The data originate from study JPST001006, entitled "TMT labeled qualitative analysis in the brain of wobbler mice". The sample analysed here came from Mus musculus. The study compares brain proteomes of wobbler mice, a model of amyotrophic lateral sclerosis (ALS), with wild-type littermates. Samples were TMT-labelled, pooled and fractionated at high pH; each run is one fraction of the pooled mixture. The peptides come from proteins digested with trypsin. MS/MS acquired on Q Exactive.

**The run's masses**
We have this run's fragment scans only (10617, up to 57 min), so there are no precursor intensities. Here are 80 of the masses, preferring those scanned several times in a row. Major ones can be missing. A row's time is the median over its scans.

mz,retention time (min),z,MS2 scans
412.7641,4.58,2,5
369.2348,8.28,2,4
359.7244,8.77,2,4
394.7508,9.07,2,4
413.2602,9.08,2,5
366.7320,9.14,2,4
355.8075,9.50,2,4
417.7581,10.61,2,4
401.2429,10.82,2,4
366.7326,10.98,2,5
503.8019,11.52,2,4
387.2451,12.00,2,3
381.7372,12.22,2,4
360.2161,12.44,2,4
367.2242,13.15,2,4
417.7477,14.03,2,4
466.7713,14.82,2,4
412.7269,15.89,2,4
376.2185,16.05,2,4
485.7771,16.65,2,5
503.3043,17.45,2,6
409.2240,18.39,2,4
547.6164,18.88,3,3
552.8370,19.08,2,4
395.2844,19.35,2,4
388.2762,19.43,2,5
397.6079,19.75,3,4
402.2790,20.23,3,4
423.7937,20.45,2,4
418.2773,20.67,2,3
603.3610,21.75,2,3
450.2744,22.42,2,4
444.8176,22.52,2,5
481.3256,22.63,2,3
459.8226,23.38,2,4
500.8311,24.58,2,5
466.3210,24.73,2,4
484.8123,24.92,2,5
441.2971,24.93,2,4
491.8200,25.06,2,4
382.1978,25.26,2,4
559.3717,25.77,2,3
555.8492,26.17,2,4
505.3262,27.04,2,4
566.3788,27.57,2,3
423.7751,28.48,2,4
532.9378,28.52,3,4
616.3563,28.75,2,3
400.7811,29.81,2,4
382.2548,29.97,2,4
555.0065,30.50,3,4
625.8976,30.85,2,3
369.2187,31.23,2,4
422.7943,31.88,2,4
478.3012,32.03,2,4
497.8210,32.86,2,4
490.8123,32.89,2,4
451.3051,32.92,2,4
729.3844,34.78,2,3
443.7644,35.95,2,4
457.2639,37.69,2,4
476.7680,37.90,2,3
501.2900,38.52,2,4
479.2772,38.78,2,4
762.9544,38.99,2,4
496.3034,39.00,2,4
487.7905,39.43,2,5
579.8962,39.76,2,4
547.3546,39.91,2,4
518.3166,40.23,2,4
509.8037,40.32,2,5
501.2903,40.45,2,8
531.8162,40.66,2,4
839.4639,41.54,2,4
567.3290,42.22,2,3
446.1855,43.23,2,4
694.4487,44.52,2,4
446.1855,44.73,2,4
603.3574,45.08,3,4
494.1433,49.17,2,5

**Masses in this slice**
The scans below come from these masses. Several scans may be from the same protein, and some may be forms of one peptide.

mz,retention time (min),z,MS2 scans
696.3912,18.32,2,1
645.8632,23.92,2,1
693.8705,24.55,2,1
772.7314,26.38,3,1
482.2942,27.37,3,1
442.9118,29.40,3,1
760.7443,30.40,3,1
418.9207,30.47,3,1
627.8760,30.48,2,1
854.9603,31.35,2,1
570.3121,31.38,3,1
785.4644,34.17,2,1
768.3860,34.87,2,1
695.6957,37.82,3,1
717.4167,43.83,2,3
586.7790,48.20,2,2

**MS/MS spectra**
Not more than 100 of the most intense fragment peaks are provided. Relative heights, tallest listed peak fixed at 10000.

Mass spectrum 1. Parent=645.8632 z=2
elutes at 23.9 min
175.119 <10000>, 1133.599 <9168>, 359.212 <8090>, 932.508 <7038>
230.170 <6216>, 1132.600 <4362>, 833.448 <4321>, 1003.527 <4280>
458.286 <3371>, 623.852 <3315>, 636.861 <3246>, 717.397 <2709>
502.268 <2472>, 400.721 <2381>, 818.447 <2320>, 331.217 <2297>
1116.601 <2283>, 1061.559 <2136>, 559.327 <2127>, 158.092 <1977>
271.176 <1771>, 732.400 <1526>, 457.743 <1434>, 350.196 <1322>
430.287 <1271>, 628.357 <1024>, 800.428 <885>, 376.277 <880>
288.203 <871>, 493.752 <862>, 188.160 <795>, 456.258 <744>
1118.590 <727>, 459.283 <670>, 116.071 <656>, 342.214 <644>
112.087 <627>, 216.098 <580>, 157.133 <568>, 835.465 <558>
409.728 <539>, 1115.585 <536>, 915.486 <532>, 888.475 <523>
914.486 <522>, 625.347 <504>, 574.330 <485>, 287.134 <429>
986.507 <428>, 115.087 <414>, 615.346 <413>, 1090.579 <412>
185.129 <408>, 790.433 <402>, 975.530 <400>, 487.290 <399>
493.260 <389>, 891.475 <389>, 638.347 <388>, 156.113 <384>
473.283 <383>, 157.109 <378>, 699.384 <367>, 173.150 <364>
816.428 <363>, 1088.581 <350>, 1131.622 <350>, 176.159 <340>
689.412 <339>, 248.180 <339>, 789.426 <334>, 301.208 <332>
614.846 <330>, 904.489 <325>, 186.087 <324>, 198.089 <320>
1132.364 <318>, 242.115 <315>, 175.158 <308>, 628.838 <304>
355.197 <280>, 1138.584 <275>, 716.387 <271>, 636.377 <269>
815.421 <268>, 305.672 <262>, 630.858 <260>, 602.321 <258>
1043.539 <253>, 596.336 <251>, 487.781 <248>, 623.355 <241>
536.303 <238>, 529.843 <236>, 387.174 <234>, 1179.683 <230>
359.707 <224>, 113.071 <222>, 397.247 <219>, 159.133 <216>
Peak labels:
y1 +R: 175.119
y2 +L: 288.203
y4 +NA: 473.283
y5 +T: 574.330
y7 +SA: 732.400
y8 +T: 833.448
y9 +V: 932.508
b1 +(tmt)-E: 359.212
b2 +V: 458.286
b3 +T: 559.327
b5 +SA: 717.397
b6 +T: 818.447
b8 +NA: 1003.527
b9 +L: 1116.601
y1-H2O: 157.109
y1-NH3: 158.092
y2-NH3: 271.176
y3-NH3: 342.214
y4-NH3: 456.258
y8-NH3: 816.428
y9-NH3: 915.486
b4-H2O: 628.357
b5-H2O: 699.384
b6-H2O: 800.428
b7-H2O: 914.486
b8-NH3: 986.507
a1: 331.217
a2: 430.287
a8: 975.530
p-H2O^2: 636.861
AL-CO internal: 157.133
AL internal: 185.129
NA internal: 186.087
TN-H2O internal: 198.089
TN internal: 216.098
ATN internal: 287.134
immonium R-NH3: 112.087
tag ion: 230.170
Candidate: (tmt)-EVTSATNALR
Confidence: 99%
From: U1 small nuclear ribonucleoprotein A (Snrpa, Q62189)

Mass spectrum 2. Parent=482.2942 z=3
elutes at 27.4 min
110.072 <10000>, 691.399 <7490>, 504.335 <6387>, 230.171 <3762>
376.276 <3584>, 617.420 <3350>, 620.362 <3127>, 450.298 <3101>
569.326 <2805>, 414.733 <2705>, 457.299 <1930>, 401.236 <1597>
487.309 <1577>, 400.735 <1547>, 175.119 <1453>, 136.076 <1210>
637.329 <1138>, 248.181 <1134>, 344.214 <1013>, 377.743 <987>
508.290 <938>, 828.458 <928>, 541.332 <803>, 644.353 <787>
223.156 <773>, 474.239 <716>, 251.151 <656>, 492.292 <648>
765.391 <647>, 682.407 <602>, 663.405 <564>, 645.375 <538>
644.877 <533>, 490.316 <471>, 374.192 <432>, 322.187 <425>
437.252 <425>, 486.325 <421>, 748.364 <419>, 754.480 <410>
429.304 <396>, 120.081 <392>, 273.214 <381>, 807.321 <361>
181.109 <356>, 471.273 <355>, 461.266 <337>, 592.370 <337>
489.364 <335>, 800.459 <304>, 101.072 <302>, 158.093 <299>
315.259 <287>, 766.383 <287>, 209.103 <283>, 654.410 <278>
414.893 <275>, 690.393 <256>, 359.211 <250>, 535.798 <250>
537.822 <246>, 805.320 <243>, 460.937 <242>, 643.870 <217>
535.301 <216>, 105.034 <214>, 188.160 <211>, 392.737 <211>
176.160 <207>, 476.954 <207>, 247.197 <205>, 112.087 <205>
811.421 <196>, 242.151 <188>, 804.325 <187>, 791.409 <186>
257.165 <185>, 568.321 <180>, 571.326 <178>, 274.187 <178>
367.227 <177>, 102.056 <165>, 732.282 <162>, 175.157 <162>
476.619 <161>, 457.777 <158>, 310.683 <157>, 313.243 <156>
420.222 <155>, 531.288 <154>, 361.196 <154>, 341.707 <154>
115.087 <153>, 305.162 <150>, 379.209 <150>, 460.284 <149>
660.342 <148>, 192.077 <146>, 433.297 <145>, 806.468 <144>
Peak labels:
y1 +K(tmt): 376.276
y2 +Q: 504.335
y3 +I: 617.420
y4 +H: 754.480
y4^2: 377.743
b1 +(tmt)-N: 344.214
b2 +L: 457.299
b3 +Y: 620.362
b4 +A: 691.399
b5 +H: 828.458
b5^2: 414.733
b6^2 +I: 471.273
b7^2 +Q: 535.301
y2-H2O: 486.325
y2-NH3: 487.309
a2: 429.304
a3: 592.370
a4: 663.405
a5: 800.459
p-NH3^3: 476.619
AH-CO internal: 181.109
AH internal: 209.103
HI-CO internal: 223.156
IQ internal: 242.151
HI internal: 251.151
AHI internal: 322.187
HIQ internal: 379.209
immonium Q: 101.072
immonium H: 110.072
immonium Y: 136.076
tag ion: 230.171
p-NH3^3 M+1: 476.954
b7^2 M+1: 535.798
Candidate: (tmt)-NLYAHIQK(tmt)
Confidence: 99%
From: Receptor-type tyrosine-protein phosphatase F (Ptprf, A2A8L5)

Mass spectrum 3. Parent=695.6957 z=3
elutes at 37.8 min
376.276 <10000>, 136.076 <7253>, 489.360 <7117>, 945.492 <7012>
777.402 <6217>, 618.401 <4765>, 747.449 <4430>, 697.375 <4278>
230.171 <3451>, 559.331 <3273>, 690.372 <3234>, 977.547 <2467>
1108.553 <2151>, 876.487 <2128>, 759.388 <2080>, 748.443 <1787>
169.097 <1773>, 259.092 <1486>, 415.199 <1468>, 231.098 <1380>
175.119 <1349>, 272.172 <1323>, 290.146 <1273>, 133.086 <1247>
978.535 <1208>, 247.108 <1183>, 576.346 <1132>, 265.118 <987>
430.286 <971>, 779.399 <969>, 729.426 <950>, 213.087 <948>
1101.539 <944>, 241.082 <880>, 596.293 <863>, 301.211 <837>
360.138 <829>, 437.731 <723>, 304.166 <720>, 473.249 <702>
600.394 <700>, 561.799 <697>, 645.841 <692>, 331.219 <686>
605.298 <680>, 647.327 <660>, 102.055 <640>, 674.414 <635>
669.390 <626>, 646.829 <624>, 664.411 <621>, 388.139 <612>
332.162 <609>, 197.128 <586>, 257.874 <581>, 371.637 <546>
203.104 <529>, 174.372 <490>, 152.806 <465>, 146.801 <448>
Peak labels:
y1 +K(tmt): 376.276
y2 +L: 489.360
y3 +E: 618.401
y4 +E: 747.449
y5 +E: 876.487
y6 +T: 977.547
b1 +(tmt)-T: 331.219
b2 +V: 430.286
b3 +E: 559.331
b4 +M: 690.372
b5 +S: 777.402
b7 +PA: 945.492
b8 +Y: 1108.553
y3-H2O: 600.394
y7-H2O^2: 561.799
y9-H2O^2: 645.841
b5-H2O: 759.388
PA internal: 169.097
TE-CO internal: 203.104
TE-H2O internal: 213.087
TE internal: 231.098
EE-H2O internal: 241.082
YT-H2O internal: 247.108
EE internal: 259.092
YT internal: 265.118
PAY internal: 332.162
TEE internal: 360.138
immonium E: 102.055
immonium Y: 136.076
tag ion: 230.171
Candidate: (tmt)-TVEMSPAYTEEELK(tmt)
Confidence: 99%
From: Nucleobindin-1 (Nucb1, Q02819)

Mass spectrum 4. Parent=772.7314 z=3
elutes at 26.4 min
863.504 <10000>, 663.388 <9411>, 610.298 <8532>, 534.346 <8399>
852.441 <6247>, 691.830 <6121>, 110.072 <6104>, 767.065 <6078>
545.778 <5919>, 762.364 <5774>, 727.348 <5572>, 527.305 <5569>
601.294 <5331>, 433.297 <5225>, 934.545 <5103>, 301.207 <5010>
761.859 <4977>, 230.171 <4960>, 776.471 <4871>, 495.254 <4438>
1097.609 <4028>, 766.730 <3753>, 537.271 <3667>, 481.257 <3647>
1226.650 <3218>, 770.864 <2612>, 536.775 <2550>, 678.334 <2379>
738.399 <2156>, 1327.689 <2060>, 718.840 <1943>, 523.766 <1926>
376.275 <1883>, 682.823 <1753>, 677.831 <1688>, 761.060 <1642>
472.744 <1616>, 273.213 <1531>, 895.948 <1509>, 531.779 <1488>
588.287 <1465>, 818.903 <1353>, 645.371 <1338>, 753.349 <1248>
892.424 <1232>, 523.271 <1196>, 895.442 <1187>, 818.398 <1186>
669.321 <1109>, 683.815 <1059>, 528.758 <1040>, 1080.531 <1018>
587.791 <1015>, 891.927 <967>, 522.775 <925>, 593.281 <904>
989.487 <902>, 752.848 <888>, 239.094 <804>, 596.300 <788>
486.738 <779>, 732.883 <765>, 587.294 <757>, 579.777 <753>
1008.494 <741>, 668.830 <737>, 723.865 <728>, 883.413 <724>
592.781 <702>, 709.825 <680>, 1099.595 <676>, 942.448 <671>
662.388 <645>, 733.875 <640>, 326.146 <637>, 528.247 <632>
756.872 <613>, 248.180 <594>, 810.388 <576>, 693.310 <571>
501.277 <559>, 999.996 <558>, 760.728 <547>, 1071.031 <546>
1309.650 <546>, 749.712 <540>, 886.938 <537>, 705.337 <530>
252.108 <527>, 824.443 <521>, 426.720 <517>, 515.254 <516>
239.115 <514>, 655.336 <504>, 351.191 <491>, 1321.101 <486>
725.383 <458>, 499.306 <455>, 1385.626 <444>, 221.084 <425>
Peak labels:
y1 +K(tmt): 376.275
y2 +G: 433.297
y3 +T: 534.346
y4 +E: 663.388
y5 +I: 776.471
y6 +S: 863.504
y7 +A: 934.545
y8 +Y: 1097.609
y9 +E: 1226.650
y10 +T: 1327.689
y11^2 +H: 732.883
y14^2 +PNN: 895.442
y16^2 +PE: 1008.494
b1 +(tmt)-A: 301.207
b3 +PE: 527.305
b5 +PN: 738.399
b6 +N: 852.441
b7^2 +H: 495.254
b8^2 +T: 545.778
b9^2 +E: 610.298
b10^2 +Y: 691.830
b11^2 +A: 727.348
b12^2 +S: 770.864
b14^2 +IE: 891.927
b15^2 +T: 942.448
y4-H2O: 645.371
y14-NH3^2: 886.938
b7-NH3^2: 486.738
b8-H2O^2: 536.775
b9-H2O^2: 601.294
b10-H2O^2: 682.823
b11-NH3^2: 718.840
b12-H2O^2: 761.859
b13-H2O^2: 818.398
b14-NH3^2: 883.413
a1: 273.213
a3: 499.306
a6: 824.443
p-H2O^3: 766.730
p-NH3^3: 767.065
HT internal: 239.115
NH internal: 252.108
PNN internal: 326.146
immonium H: 110.072
tag ion: 230.171
b12-H2O^2 M+1: 762.364
b13-H2O^2 M+1: 818.903
b14^2 M+1: 892.424
y14^2 M+1: 895.948
Candidate: (tmt)-APEPNNHTEYASIETGK(tmt)
Confidence: 99%
From: Tyrosine-protein phosphatase non-receptor type substrate 1 (Sirpa, P97797)

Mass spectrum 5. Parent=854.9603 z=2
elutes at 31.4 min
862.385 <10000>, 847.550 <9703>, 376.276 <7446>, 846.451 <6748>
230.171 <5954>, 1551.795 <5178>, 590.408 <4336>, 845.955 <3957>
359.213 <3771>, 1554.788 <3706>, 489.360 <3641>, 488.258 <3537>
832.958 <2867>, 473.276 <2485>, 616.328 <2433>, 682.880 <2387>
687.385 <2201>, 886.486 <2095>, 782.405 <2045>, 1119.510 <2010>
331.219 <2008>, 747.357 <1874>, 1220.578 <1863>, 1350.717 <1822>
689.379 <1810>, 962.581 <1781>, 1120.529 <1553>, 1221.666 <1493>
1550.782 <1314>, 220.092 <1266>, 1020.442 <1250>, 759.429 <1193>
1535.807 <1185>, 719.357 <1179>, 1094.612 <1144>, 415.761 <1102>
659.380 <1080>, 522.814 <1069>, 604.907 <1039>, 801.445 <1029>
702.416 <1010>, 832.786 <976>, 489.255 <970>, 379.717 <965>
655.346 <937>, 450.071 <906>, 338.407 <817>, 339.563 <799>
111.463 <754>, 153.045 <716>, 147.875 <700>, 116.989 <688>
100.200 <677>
Peak labels:
y1 +K(tmt): 376.276
y2 +L: 489.360
y3 +T: 590.408
y6 +GTV: 847.550
y7 +D: 962.581
y9 +QM: 1221.666
y10 +E: 1350.717
b1 +(tmt)-E: 359.213
b2 +E: 488.258
b4 +QM: 747.357
b5 +D: 862.385
b7 +GT: 1020.442
b8 +V: 1119.510
b9 +T: 1220.578
y6-NH3^2: 415.761
y7-NH3^2: 473.276
a1: 331.219
a4: 719.357
p-H2O^2: 845.955
p-NH3^2: 846.451
tag ion: 230.171
Candidate: (tmt)-EEQMDGTVTLK(tmt)
Confidence: 99%
From: DNA damage-binding protein 1 (Ddb1, Q3U1J4)

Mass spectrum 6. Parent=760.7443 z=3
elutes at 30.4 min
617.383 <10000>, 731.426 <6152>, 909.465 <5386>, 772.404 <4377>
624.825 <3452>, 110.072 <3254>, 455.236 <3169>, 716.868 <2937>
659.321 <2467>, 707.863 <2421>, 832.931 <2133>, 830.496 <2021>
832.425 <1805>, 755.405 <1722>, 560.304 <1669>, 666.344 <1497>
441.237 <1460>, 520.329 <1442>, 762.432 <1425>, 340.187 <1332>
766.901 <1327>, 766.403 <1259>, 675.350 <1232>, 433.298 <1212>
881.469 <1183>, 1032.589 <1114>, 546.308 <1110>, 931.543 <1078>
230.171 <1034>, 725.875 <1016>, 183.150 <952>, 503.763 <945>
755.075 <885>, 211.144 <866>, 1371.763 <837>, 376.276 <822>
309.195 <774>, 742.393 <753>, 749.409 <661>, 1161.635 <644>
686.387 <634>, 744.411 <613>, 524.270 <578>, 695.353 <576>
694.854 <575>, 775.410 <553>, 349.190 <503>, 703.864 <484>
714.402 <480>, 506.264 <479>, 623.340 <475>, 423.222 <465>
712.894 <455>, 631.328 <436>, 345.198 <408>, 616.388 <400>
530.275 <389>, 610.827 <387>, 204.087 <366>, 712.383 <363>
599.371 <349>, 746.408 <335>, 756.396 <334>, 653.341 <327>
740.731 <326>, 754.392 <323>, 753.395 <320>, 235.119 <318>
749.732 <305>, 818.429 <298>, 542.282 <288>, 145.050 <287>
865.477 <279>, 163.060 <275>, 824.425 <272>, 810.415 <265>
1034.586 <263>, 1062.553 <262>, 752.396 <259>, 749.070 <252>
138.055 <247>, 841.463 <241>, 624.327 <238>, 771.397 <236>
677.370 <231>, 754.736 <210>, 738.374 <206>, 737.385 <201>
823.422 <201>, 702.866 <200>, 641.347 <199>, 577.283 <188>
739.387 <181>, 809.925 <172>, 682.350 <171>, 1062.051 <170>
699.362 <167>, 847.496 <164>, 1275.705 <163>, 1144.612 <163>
Peak labels:
y1 +K(tmt): 376.276
y2 +G: 433.298
y3 +S: 520.329
y4 +P: 617.383
y4^2: 309.195
y5 +N: 731.426
y6 +V: 830.496
y7 +T: 931.543
y8 +T: 1032.589
y9 +E: 1161.635
y11 +PL: 1371.763
y11^2: 686.387
b1 +(tmt)-D: 345.198
b3 +GQ: 530.275
b4 +E: 659.321
b5 +L: 772.404
b6 +H: 909.465
b6^2: 455.236
b7^2 +P: 503.763
b8^2 +L: 560.304
b9^2 +E: 624.825
b10^2 +T: 675.350
b11^2 +T: 725.875
b12^2 +V: 775.410
b13^2 +N: 832.425
y4-H2O: 599.371
y5-NH3: 714.402
y9-NH3: 1144.612
y12-NH3^2: 746.408
b5-H2O: 754.392
b10-H2O^2: 666.344
b11-H2O^2: 716.868
b12-H2O^2: 766.403
b12-NH3^2: 766.901
b13-H2O^2: 823.422
a4: 631.328
a5: 744.411
a6: 881.469
p-NH3^3: 755.075
PL-CO internal: 183.150
PL internal: 211.144
HP internal: 235.119
PLE internal: 340.187
PLET internal: 441.237
PLETT internal: 542.282
PLETTV internal: 641.347
immonium H: 110.072
tag ion: 230.171
p-NH3^3 M+1: 755.405
b13^2 M+1: 832.931
Candidate: (tmt)-DGQELHPLETTVNPSGK(tmt)
Confidence: 99%
From: Tyrosine-protein phosphatase non-receptor type substrate 1 (Sirpa, P97797)

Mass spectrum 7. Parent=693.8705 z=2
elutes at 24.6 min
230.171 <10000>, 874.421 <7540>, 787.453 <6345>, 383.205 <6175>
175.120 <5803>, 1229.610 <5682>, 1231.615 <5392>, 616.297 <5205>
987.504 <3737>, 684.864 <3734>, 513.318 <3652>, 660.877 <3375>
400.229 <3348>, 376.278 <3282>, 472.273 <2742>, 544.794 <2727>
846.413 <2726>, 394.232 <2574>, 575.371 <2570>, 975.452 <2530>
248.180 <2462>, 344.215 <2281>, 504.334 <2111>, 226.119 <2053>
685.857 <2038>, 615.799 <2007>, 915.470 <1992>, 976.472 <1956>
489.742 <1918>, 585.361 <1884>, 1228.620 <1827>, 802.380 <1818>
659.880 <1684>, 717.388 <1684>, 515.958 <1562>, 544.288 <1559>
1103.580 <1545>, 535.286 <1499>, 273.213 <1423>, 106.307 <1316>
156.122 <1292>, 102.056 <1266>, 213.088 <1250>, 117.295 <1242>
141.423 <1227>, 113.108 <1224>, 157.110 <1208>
Peak labels:
y1 +R: 175.120
y3 +PQ: 400.229
y4 +I: 513.318
y6 +C(cam)E: 802.380
y7 +L: 915.470
b1 +(tmt)-N: 344.215
b2 +Q: 472.273
b3 +L: 585.361
b5 +C(cam)E: 874.421
b6 +I: 987.504
y1-H2O: 157.110
y3-NH3: 383.205
p-H2O^2: 684.864
immonium E: 102.056
tag ion: 230.171
Candidate: (tmt)-NQLC(cam)EIPQR
Confidence: 99%
From: Leucine-rich repeat-containing protein 40 (Lrrc40, Q9CRC8)

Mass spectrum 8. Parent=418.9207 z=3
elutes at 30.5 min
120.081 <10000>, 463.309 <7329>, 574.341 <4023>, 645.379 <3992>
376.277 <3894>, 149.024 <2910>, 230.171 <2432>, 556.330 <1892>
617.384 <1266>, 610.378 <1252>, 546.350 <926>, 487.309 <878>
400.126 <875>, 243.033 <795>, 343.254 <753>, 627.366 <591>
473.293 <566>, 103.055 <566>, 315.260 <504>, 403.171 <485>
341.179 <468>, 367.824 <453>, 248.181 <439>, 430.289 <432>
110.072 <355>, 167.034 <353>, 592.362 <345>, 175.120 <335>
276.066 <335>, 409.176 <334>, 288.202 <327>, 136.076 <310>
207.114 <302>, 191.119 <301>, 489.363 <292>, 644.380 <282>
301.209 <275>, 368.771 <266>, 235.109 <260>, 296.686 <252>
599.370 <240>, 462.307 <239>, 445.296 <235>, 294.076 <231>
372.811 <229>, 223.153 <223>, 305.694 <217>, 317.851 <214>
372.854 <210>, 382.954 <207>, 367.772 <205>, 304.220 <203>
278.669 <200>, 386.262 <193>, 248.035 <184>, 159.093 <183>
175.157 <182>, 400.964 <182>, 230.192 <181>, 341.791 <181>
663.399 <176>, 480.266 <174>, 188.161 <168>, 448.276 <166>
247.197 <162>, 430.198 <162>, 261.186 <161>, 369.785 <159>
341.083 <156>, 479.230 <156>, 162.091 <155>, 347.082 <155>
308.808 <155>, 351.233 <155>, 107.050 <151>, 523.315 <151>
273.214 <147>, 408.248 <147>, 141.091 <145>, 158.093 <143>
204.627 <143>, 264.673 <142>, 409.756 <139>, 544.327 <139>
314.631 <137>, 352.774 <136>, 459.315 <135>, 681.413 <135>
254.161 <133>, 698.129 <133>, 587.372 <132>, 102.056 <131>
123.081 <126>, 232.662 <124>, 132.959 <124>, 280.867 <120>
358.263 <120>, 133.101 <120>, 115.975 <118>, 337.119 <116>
Peak labels:
y1 +K(tmt): 376.277
y2 +S: 463.309
y3 +F: 610.378
y3^2: 305.694
y4 +A: 681.413
b1 +(tmt)-I: 343.254
b2 +S: 430.289
b3 +G: 487.309
b4 +S: 574.341
b5 +A: 645.379
y2-H2O: 445.296
y2-H2O^2: 223.153
y3-H2O: 592.362
y3-H2O^2: 296.686
y4-H2O: 663.399
b4-H2O: 556.330
b5-H2O: 627.366
a1: 315.260
a3: 459.315
a4: 546.350
a5: 617.384
FS-CO internal: 207.114
FS internal: 235.109
immonium F: 120.081
tag ion: 230.171
Candidate: (tmt)-ISGSAFSK(tmt)
Confidence: 99%
From: cAMP and cAMP-inhibited cGMP 3',5'-cyclic phosphodiesterase 10A (Pde10a, Q8CA95)

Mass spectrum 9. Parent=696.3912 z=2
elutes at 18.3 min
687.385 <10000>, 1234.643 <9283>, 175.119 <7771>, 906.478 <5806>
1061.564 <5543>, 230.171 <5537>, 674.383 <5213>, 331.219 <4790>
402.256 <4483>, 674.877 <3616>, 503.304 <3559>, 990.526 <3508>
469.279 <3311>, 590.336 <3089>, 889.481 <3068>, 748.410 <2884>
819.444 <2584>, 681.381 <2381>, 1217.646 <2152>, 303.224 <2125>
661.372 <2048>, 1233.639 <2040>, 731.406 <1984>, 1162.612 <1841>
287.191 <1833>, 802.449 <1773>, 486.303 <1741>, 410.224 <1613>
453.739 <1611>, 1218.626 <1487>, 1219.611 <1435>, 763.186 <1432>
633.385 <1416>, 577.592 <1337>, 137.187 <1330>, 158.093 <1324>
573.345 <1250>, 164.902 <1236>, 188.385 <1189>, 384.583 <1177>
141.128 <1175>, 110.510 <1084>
Peak labels:
y1 +R: 175.119
y4 +PTL: 486.303
y5 +S: 573.345
y7 +SA: 731.406
y8 +A: 802.449
y9 +S: 889.481
y10 +T: 990.526
y11 +A: 1061.564
b1 +(tmt)-T: 331.219
b2 +A: 402.256
b3 +T: 503.304
b4 +S: 590.336
b5 +A: 661.372
b6 +S: 748.410
b7 +A: 819.444
b8 +S: 906.478
b11 +PTL: 1217.646
y1-NH3: 158.093
y4-NH3: 469.279
a1: 303.224
p-H2O^2: 687.385
tag ion: 230.171
Candidate: (tmt)-TATSASASPTLR
Confidence: 99%
From: Auxilin (Dnajc6, Q80TZ3)

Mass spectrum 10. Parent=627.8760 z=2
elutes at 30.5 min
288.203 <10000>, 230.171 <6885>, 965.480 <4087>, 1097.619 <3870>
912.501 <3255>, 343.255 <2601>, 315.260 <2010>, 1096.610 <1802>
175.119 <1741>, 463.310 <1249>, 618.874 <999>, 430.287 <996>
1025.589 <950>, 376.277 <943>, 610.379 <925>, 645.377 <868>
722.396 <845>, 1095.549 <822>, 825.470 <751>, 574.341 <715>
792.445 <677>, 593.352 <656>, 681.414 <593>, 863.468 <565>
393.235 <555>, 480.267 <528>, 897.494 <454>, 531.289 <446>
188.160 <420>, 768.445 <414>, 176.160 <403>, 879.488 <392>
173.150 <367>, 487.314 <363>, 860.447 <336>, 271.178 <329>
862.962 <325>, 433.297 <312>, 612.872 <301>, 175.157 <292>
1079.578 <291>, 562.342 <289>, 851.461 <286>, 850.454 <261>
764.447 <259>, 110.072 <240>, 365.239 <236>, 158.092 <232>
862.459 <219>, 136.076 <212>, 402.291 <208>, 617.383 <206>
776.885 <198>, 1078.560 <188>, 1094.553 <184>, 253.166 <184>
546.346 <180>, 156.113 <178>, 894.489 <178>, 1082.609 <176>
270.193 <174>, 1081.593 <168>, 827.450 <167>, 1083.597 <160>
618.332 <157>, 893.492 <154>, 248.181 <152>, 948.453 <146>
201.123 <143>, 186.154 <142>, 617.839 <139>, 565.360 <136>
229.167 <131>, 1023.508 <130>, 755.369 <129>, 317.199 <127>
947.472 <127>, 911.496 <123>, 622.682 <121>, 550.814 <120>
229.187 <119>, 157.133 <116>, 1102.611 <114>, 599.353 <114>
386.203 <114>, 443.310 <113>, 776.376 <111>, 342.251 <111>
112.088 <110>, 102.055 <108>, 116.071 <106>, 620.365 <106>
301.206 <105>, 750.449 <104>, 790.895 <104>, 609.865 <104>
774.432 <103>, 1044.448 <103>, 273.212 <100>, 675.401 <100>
The same neutral mass as scan 8, at another charge and at about the same time. Shared peaks include that scan's b2, b3, b4, b5, y1, y2, y3 and y4.
Peak labels:
y1 +K(tmt): 376.277
y2 +S: 463.310
y3 +F: 610.379
y4 +A: 681.414
y5 +S: 768.445
y6 +G: 825.470
y7 +S: 912.501
b1 +(tmt)-I: 343.255
b2 +S: 430.287
b3 +G: 487.314
b4 +S: 574.341
b5 +A: 645.377
b6 +F: 792.445
b7 +S: 879.488
y3-NH3: 593.352
y7-H2O: 894.489
b6-H2O: 774.432
a1: 315.260
a2: 402.291
a4: 546.346
a5: 617.383
a6: 764.447
p-H2O^2: 618.874
tag ion: 230.171
Candidate: (tmt)-ISGSAFSK(tmt)
Confidence: 99%
From: cAMP and cAMP-inhibited cGMP 3',5'-cyclic phosphodiesterase 10A (Pde10a, Q8CA95)
Probable second peptide in the scan: (tmt)-YSLEQDIR [z=2] - y1 175.119, y2 288.203, b2 480.267, y4 531.289, b4 722.396, b5 850.454, y7 860.447, b6 965.480, b7 1078.560

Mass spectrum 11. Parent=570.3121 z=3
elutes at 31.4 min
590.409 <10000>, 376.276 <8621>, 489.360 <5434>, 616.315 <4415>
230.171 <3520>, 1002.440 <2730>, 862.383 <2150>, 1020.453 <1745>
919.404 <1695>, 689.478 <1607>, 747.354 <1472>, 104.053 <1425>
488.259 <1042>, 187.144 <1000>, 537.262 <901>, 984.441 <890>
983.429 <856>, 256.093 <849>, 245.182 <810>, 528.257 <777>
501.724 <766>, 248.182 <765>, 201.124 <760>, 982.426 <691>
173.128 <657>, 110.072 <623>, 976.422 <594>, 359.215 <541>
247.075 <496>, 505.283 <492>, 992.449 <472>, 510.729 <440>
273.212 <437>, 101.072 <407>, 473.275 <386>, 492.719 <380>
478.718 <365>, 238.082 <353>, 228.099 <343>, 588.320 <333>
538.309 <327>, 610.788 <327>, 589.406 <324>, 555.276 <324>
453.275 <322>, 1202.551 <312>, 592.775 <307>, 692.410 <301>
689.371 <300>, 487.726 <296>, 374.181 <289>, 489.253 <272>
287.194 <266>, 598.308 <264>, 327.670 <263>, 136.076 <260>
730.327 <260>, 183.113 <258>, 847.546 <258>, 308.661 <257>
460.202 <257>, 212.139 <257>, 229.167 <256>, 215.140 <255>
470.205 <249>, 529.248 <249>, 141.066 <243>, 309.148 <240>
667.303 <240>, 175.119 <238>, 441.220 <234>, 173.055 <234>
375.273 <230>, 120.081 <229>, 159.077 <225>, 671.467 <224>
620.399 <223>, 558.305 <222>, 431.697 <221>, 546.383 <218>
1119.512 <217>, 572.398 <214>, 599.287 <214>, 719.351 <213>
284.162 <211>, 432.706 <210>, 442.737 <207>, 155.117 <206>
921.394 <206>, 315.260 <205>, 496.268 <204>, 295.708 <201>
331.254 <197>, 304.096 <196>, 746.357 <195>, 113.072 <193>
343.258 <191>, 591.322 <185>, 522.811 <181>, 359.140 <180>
Same neutral mass as scan 5, at another charge and at about the same time. The peaks in common include scan 5's b4, b5, b7, b8, y1, y2, y3 and y6.
Peak labels:
y1 +K(tmt): 376.276
y2 +L: 489.360
y2^2: 245.182
y3 +T: 590.409
y3^2: 295.708
y4 +V: 689.478
y6 +GT: 847.546
b1 +(tmt)-E: 359.215
b2 +E: 488.259
b3 +Q: 616.315
b4 +M: 747.354
b5 +D: 862.383
b6 +G: 919.404
b7 +T: 1020.453
b8 +V: 1119.512
y3-H2O: 572.398
y3-NH3^2: 287.194
y4-H2O: 671.467
y7-NH3^2: 473.275
y8-H2O^2: 538.309
b3-H2O: 598.308
b3-NH3: 599.287
b4-NH3: 730.327
b7-H2O: 1002.440
b9-H2O: 1202.551
a3: 588.320
GT-H2O internal: 141.066
GT internal: 159.077
DG internal: 173.055
TV-CO internal: 173.128
TV-H2O internal: 183.113
TL-CO internal: 187.144
TV internal: 201.124
TL internal: 215.140
MD internal: 247.075
MDG internal: 304.096
immonium Q: 101.072
immonium M: 104.053
tag ion: 230.171
Candidate: (tmt)-EEQMDGTVTLK(tmt)
Confidence: 99%
From: DNA damage-binding protein 1 (Ddb1, Q3U1J4)

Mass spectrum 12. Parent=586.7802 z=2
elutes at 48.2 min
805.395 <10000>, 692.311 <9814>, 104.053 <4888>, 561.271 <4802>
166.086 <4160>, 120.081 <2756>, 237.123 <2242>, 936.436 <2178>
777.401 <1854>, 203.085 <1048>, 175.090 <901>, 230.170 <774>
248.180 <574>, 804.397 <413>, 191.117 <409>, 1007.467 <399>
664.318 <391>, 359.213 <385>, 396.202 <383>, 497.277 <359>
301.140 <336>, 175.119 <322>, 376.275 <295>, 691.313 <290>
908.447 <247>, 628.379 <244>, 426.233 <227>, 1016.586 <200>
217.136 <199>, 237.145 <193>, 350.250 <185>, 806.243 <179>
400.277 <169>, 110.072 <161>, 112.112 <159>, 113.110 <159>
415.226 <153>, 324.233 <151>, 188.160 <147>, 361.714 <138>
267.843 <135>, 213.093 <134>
Peak labels:
y1 +F: 166.086
y2 +A: 237.123
b1 +(tmt)-E: 359.213
b3 +SD: 561.271
b4 +M: 692.311
b5 +I: 805.395
b6 +M: 936.436
b7 +A: 1007.467
a4: 664.318
a5: 777.401
MA-CO internal: 175.090
MA internal: 203.085
immonium M: 104.053
immonium F: 120.081
tag ion: 230.170
Candidate: (tmt)-ESDMIMAF
Confidence: 99%
From: DmX-like protein 2 (Dmxl2, Q8BPN8)

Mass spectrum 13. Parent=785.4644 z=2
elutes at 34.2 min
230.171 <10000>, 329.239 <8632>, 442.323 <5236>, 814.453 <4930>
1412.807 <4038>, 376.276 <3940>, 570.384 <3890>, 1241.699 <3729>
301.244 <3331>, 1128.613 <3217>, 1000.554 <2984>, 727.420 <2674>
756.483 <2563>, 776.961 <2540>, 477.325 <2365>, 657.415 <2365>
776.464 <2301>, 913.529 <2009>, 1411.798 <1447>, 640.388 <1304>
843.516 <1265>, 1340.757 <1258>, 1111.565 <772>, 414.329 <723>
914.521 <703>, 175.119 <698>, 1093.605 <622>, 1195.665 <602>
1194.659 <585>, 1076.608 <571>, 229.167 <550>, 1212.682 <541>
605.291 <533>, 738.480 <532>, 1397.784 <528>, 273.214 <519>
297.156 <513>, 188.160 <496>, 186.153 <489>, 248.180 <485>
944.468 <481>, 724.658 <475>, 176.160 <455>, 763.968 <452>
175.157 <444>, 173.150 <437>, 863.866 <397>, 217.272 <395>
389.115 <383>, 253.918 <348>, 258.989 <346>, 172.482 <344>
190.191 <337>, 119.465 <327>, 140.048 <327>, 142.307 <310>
Peak labels:
y1 +K(tmt): 376.276
y2 +T: 477.325
y3 +Y: 640.388
y4 +S: 727.420
y5 +S: 814.453
y6 +V: 913.529
y7 +S: 1000.554
y8 +Q: 1128.613
y9 +I: 1241.699
b1 +(tmt)-V: 329.239
b2 +I: 442.323
b3 +Q: 570.384
b4 +S: 657.415
b5 +V: 756.483
b6 +S: 843.516
b8 +SY: 1093.605
b9 +T: 1194.659
b5-H2O: 738.480
a1: 301.244
a2: 414.329
p-H2O^2: 776.464
p-NH3^2: 776.961
tag ion: 230.171
b9 M+1: 1195.665
Candidate: (tmt)-VIQSVSSYTK(tmt)
Confidence: 99%
From: Auxilin (Dnajc6, Q80TZ3)

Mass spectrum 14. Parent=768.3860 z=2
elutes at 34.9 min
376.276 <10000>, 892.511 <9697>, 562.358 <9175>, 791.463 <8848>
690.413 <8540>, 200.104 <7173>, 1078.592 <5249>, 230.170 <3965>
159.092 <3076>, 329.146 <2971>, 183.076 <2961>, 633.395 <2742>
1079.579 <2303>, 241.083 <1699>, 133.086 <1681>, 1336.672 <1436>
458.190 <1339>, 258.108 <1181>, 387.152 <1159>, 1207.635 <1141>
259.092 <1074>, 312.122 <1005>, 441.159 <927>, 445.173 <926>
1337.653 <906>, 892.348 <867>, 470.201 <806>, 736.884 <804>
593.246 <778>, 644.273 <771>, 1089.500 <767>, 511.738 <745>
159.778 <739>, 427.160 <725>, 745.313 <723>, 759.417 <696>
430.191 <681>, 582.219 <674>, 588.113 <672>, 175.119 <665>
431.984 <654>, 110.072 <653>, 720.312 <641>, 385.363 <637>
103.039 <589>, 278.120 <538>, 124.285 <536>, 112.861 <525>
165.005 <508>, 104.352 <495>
Peak labels:
y1 +K(tmt): 376.276
y2 +W: 562.358
y3 +A: 633.395
y4 +G: 690.413
y5 +T: 791.463
y6 +T: 892.511
y7 +W: 1078.592
y8 +E: 1207.635
y9 +E: 1336.672
b2 +AQ: 200.104
b3 +E: 329.146
b4 +E: 458.190
b5 +W: 644.273
b6 +T: 745.313
b2-NH3: 183.076
b3-NH3: 312.122
b4-NH3: 441.159
EE-H2O internal: 241.083
QE internal: 258.108
EE internal: 259.092
QEE internal: 387.152
EEW-H2O internal: 427.160
EEW internal: 445.173
immonium W: 159.092
tag ion: 230.170
Candidate: AQEEWTTGAWK(tmt)
Confidence: 99%
From: Secretory carrier-associated membrane protein 5 (Scamp5, Q9JKD3)

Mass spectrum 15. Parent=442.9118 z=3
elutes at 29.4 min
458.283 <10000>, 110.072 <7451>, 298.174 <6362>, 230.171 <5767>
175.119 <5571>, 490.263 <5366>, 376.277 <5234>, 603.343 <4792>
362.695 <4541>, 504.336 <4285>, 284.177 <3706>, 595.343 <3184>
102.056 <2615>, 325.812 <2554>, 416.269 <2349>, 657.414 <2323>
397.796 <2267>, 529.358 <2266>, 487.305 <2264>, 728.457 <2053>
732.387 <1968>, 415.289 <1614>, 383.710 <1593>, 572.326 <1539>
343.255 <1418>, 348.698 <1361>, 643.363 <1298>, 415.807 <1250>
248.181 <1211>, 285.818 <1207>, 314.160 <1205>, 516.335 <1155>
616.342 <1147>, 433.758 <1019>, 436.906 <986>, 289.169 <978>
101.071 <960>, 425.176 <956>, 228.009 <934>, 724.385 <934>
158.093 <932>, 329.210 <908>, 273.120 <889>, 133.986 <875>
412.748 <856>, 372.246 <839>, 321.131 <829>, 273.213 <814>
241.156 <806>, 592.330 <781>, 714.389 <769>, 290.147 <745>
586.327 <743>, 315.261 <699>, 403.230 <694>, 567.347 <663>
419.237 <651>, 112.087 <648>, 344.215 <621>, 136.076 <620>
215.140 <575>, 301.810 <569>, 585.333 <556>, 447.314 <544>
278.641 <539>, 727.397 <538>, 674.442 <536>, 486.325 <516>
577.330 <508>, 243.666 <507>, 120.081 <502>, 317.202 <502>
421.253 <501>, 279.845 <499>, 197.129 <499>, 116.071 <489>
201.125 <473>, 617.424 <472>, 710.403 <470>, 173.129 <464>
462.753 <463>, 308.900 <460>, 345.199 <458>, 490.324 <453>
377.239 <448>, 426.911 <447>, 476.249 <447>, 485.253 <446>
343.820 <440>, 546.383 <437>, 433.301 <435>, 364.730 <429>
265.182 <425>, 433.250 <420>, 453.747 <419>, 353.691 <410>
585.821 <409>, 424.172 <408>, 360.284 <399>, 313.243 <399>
Peak labels:
y1 +R: 175.119
y2 +D: 290.147
y3 +L: 403.230
y4 +S: 490.263
y5 +L: 603.343
y6 +E: 732.387
b1 +(tmt)-L: 343.255
b2 +D: 458.283
b3 +H: 595.343
b3^2: 298.174
b4 +E: 724.385
b4^2: 362.695
b5^2 +L: 419.237
b6^2 +S: 462.753
y1-NH3: 158.093
y2-NH3: 273.120
y5-H2O: 585.333
y5-NH3: 586.327
b3-H2O: 577.330
b3-H2O^2: 289.169
b4-H2O^2: 353.691
b6-H2O^2: 453.747
a1: 315.261
a3: 567.347
p-H2O^3: 436.906
LS-CO internal: 173.129
LS internal: 201.125
immonium E: 102.056
immonium H: 110.072
immonium R-NH3: 112.087
tag ion: 230.171
Candidate: (tmt)-LDHELSLDR
Confidence: 99%
From: DmX-like protein 2 (Dmxl2, Q8BPN8)

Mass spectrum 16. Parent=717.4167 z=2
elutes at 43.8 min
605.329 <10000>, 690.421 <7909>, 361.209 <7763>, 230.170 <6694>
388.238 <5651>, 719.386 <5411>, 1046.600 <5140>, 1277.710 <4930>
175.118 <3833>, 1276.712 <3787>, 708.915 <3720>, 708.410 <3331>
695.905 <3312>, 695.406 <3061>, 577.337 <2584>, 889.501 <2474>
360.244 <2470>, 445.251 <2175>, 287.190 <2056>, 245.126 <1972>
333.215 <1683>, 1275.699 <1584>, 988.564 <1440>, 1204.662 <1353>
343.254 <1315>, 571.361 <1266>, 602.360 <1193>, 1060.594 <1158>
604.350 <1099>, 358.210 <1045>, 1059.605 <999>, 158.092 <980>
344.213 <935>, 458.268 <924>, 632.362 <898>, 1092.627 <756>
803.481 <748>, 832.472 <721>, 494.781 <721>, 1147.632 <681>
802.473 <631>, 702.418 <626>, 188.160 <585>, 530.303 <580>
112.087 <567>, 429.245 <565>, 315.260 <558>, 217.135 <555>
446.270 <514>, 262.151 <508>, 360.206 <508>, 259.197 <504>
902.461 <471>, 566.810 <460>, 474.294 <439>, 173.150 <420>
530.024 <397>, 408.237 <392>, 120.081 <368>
Peak labels:
y1 +R: 175.118
y2 +S: 262.151
y4 +AL: 446.270
y6 +GV: 602.360
y8 +SL: 802.473
y10 +PF: 1046.600
y11 +T: 1147.632
b1 +(tmt)-G: 287.190
b2 +T: 388.238
b4 +PF: 632.362
b5 +S: 719.386
b6 +L: 832.472
b7 +G: 889.501
b8 +V: 988.564
b9 +A: 1059.605
y1-NH3: 158.092
y2-NH3: 245.126
y3-NH3: 358.210
y4-NH3: 429.245
a1: 259.197
a2: 360.244
p-H2O^2: 708.410
p-NH3^2: 708.915
immonium R-NH3: 112.087
immonium F: 120.081
tag ion: 230.170
Candidate: (tmt)-GTPFSLGVALSR
Confidence: 99%
From: Voltage-dependent calcium channel subunit alpha-2/delta-3 (Cacna2d3, Q9Z1L5)

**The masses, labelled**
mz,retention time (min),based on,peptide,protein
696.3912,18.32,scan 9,(tmt)-TATSASASPTLR,Dnajc6
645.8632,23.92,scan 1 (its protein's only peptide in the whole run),(tmt)-EVTSATNALR,Snrpa (rests on one peptide)
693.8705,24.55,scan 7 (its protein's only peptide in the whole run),(tmt)-NQLC(cam)EIPQR,Lrrc40 (rests on one peptide)
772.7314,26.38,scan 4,(tmt)-APEPNNHTEYASIETGK(tmt),Sirpa
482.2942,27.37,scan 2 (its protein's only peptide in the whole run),(tmt)-NLYAHIQK(tmt),Ptprf (rests on one peptide)
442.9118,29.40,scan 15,(tmt)-LDHELSLDR,Dmxl2
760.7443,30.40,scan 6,(tmt)-DGQELHPLETTVNPSGK(tmt),Sirpa
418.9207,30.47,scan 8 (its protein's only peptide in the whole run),(tmt)-ISGSAFSK(tmt),Pde10a (rests on one peptide)
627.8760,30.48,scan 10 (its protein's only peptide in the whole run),(tmt)-ISGSAFSK(tmt),Pde10a (rests on one peptide)
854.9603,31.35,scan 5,(tmt)-EEQMDGTVTLK(tmt),Ddb1
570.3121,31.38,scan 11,(tmt)-EEQMDGTVTLK(tmt),Ddb1
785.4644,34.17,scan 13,(tmt)-VIQSVSSYTK(tmt),Dnajc6
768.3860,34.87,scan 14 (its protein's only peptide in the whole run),AQEEWTTGAWK(tmt),Scamp5 (rests on one peptide)
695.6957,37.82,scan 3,(tmt)-TVEMSPAYTEEELK(tmt),Nucb1
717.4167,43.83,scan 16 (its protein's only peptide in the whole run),(tmt)-GTPFSLGVALSR,Cacna2d3 (rests on one peptide)
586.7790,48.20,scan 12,(tmt)-ESDMIMAF,Dmxl2

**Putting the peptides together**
- Scans 4 and 6: 2 peptides of Tyrosine-protein phosphatase non-receptor type substrate 1 (Sirpa, P97797). These scans cover residues 188-204 and 455-471 of its 513 residues.
- Scans 9 and 13: 2 peptides of Auxilin (Dnajc6, Q80TZ3). These scans cover residues 77-86 and 588-599 of its 938 residues.
- Scans 12 and 15: 2 peptides of DmX-like protein 2 (Dmxl2, Q8BPN8). These scans cover residues 446-454 and 2655-2662 of its 3032 residues.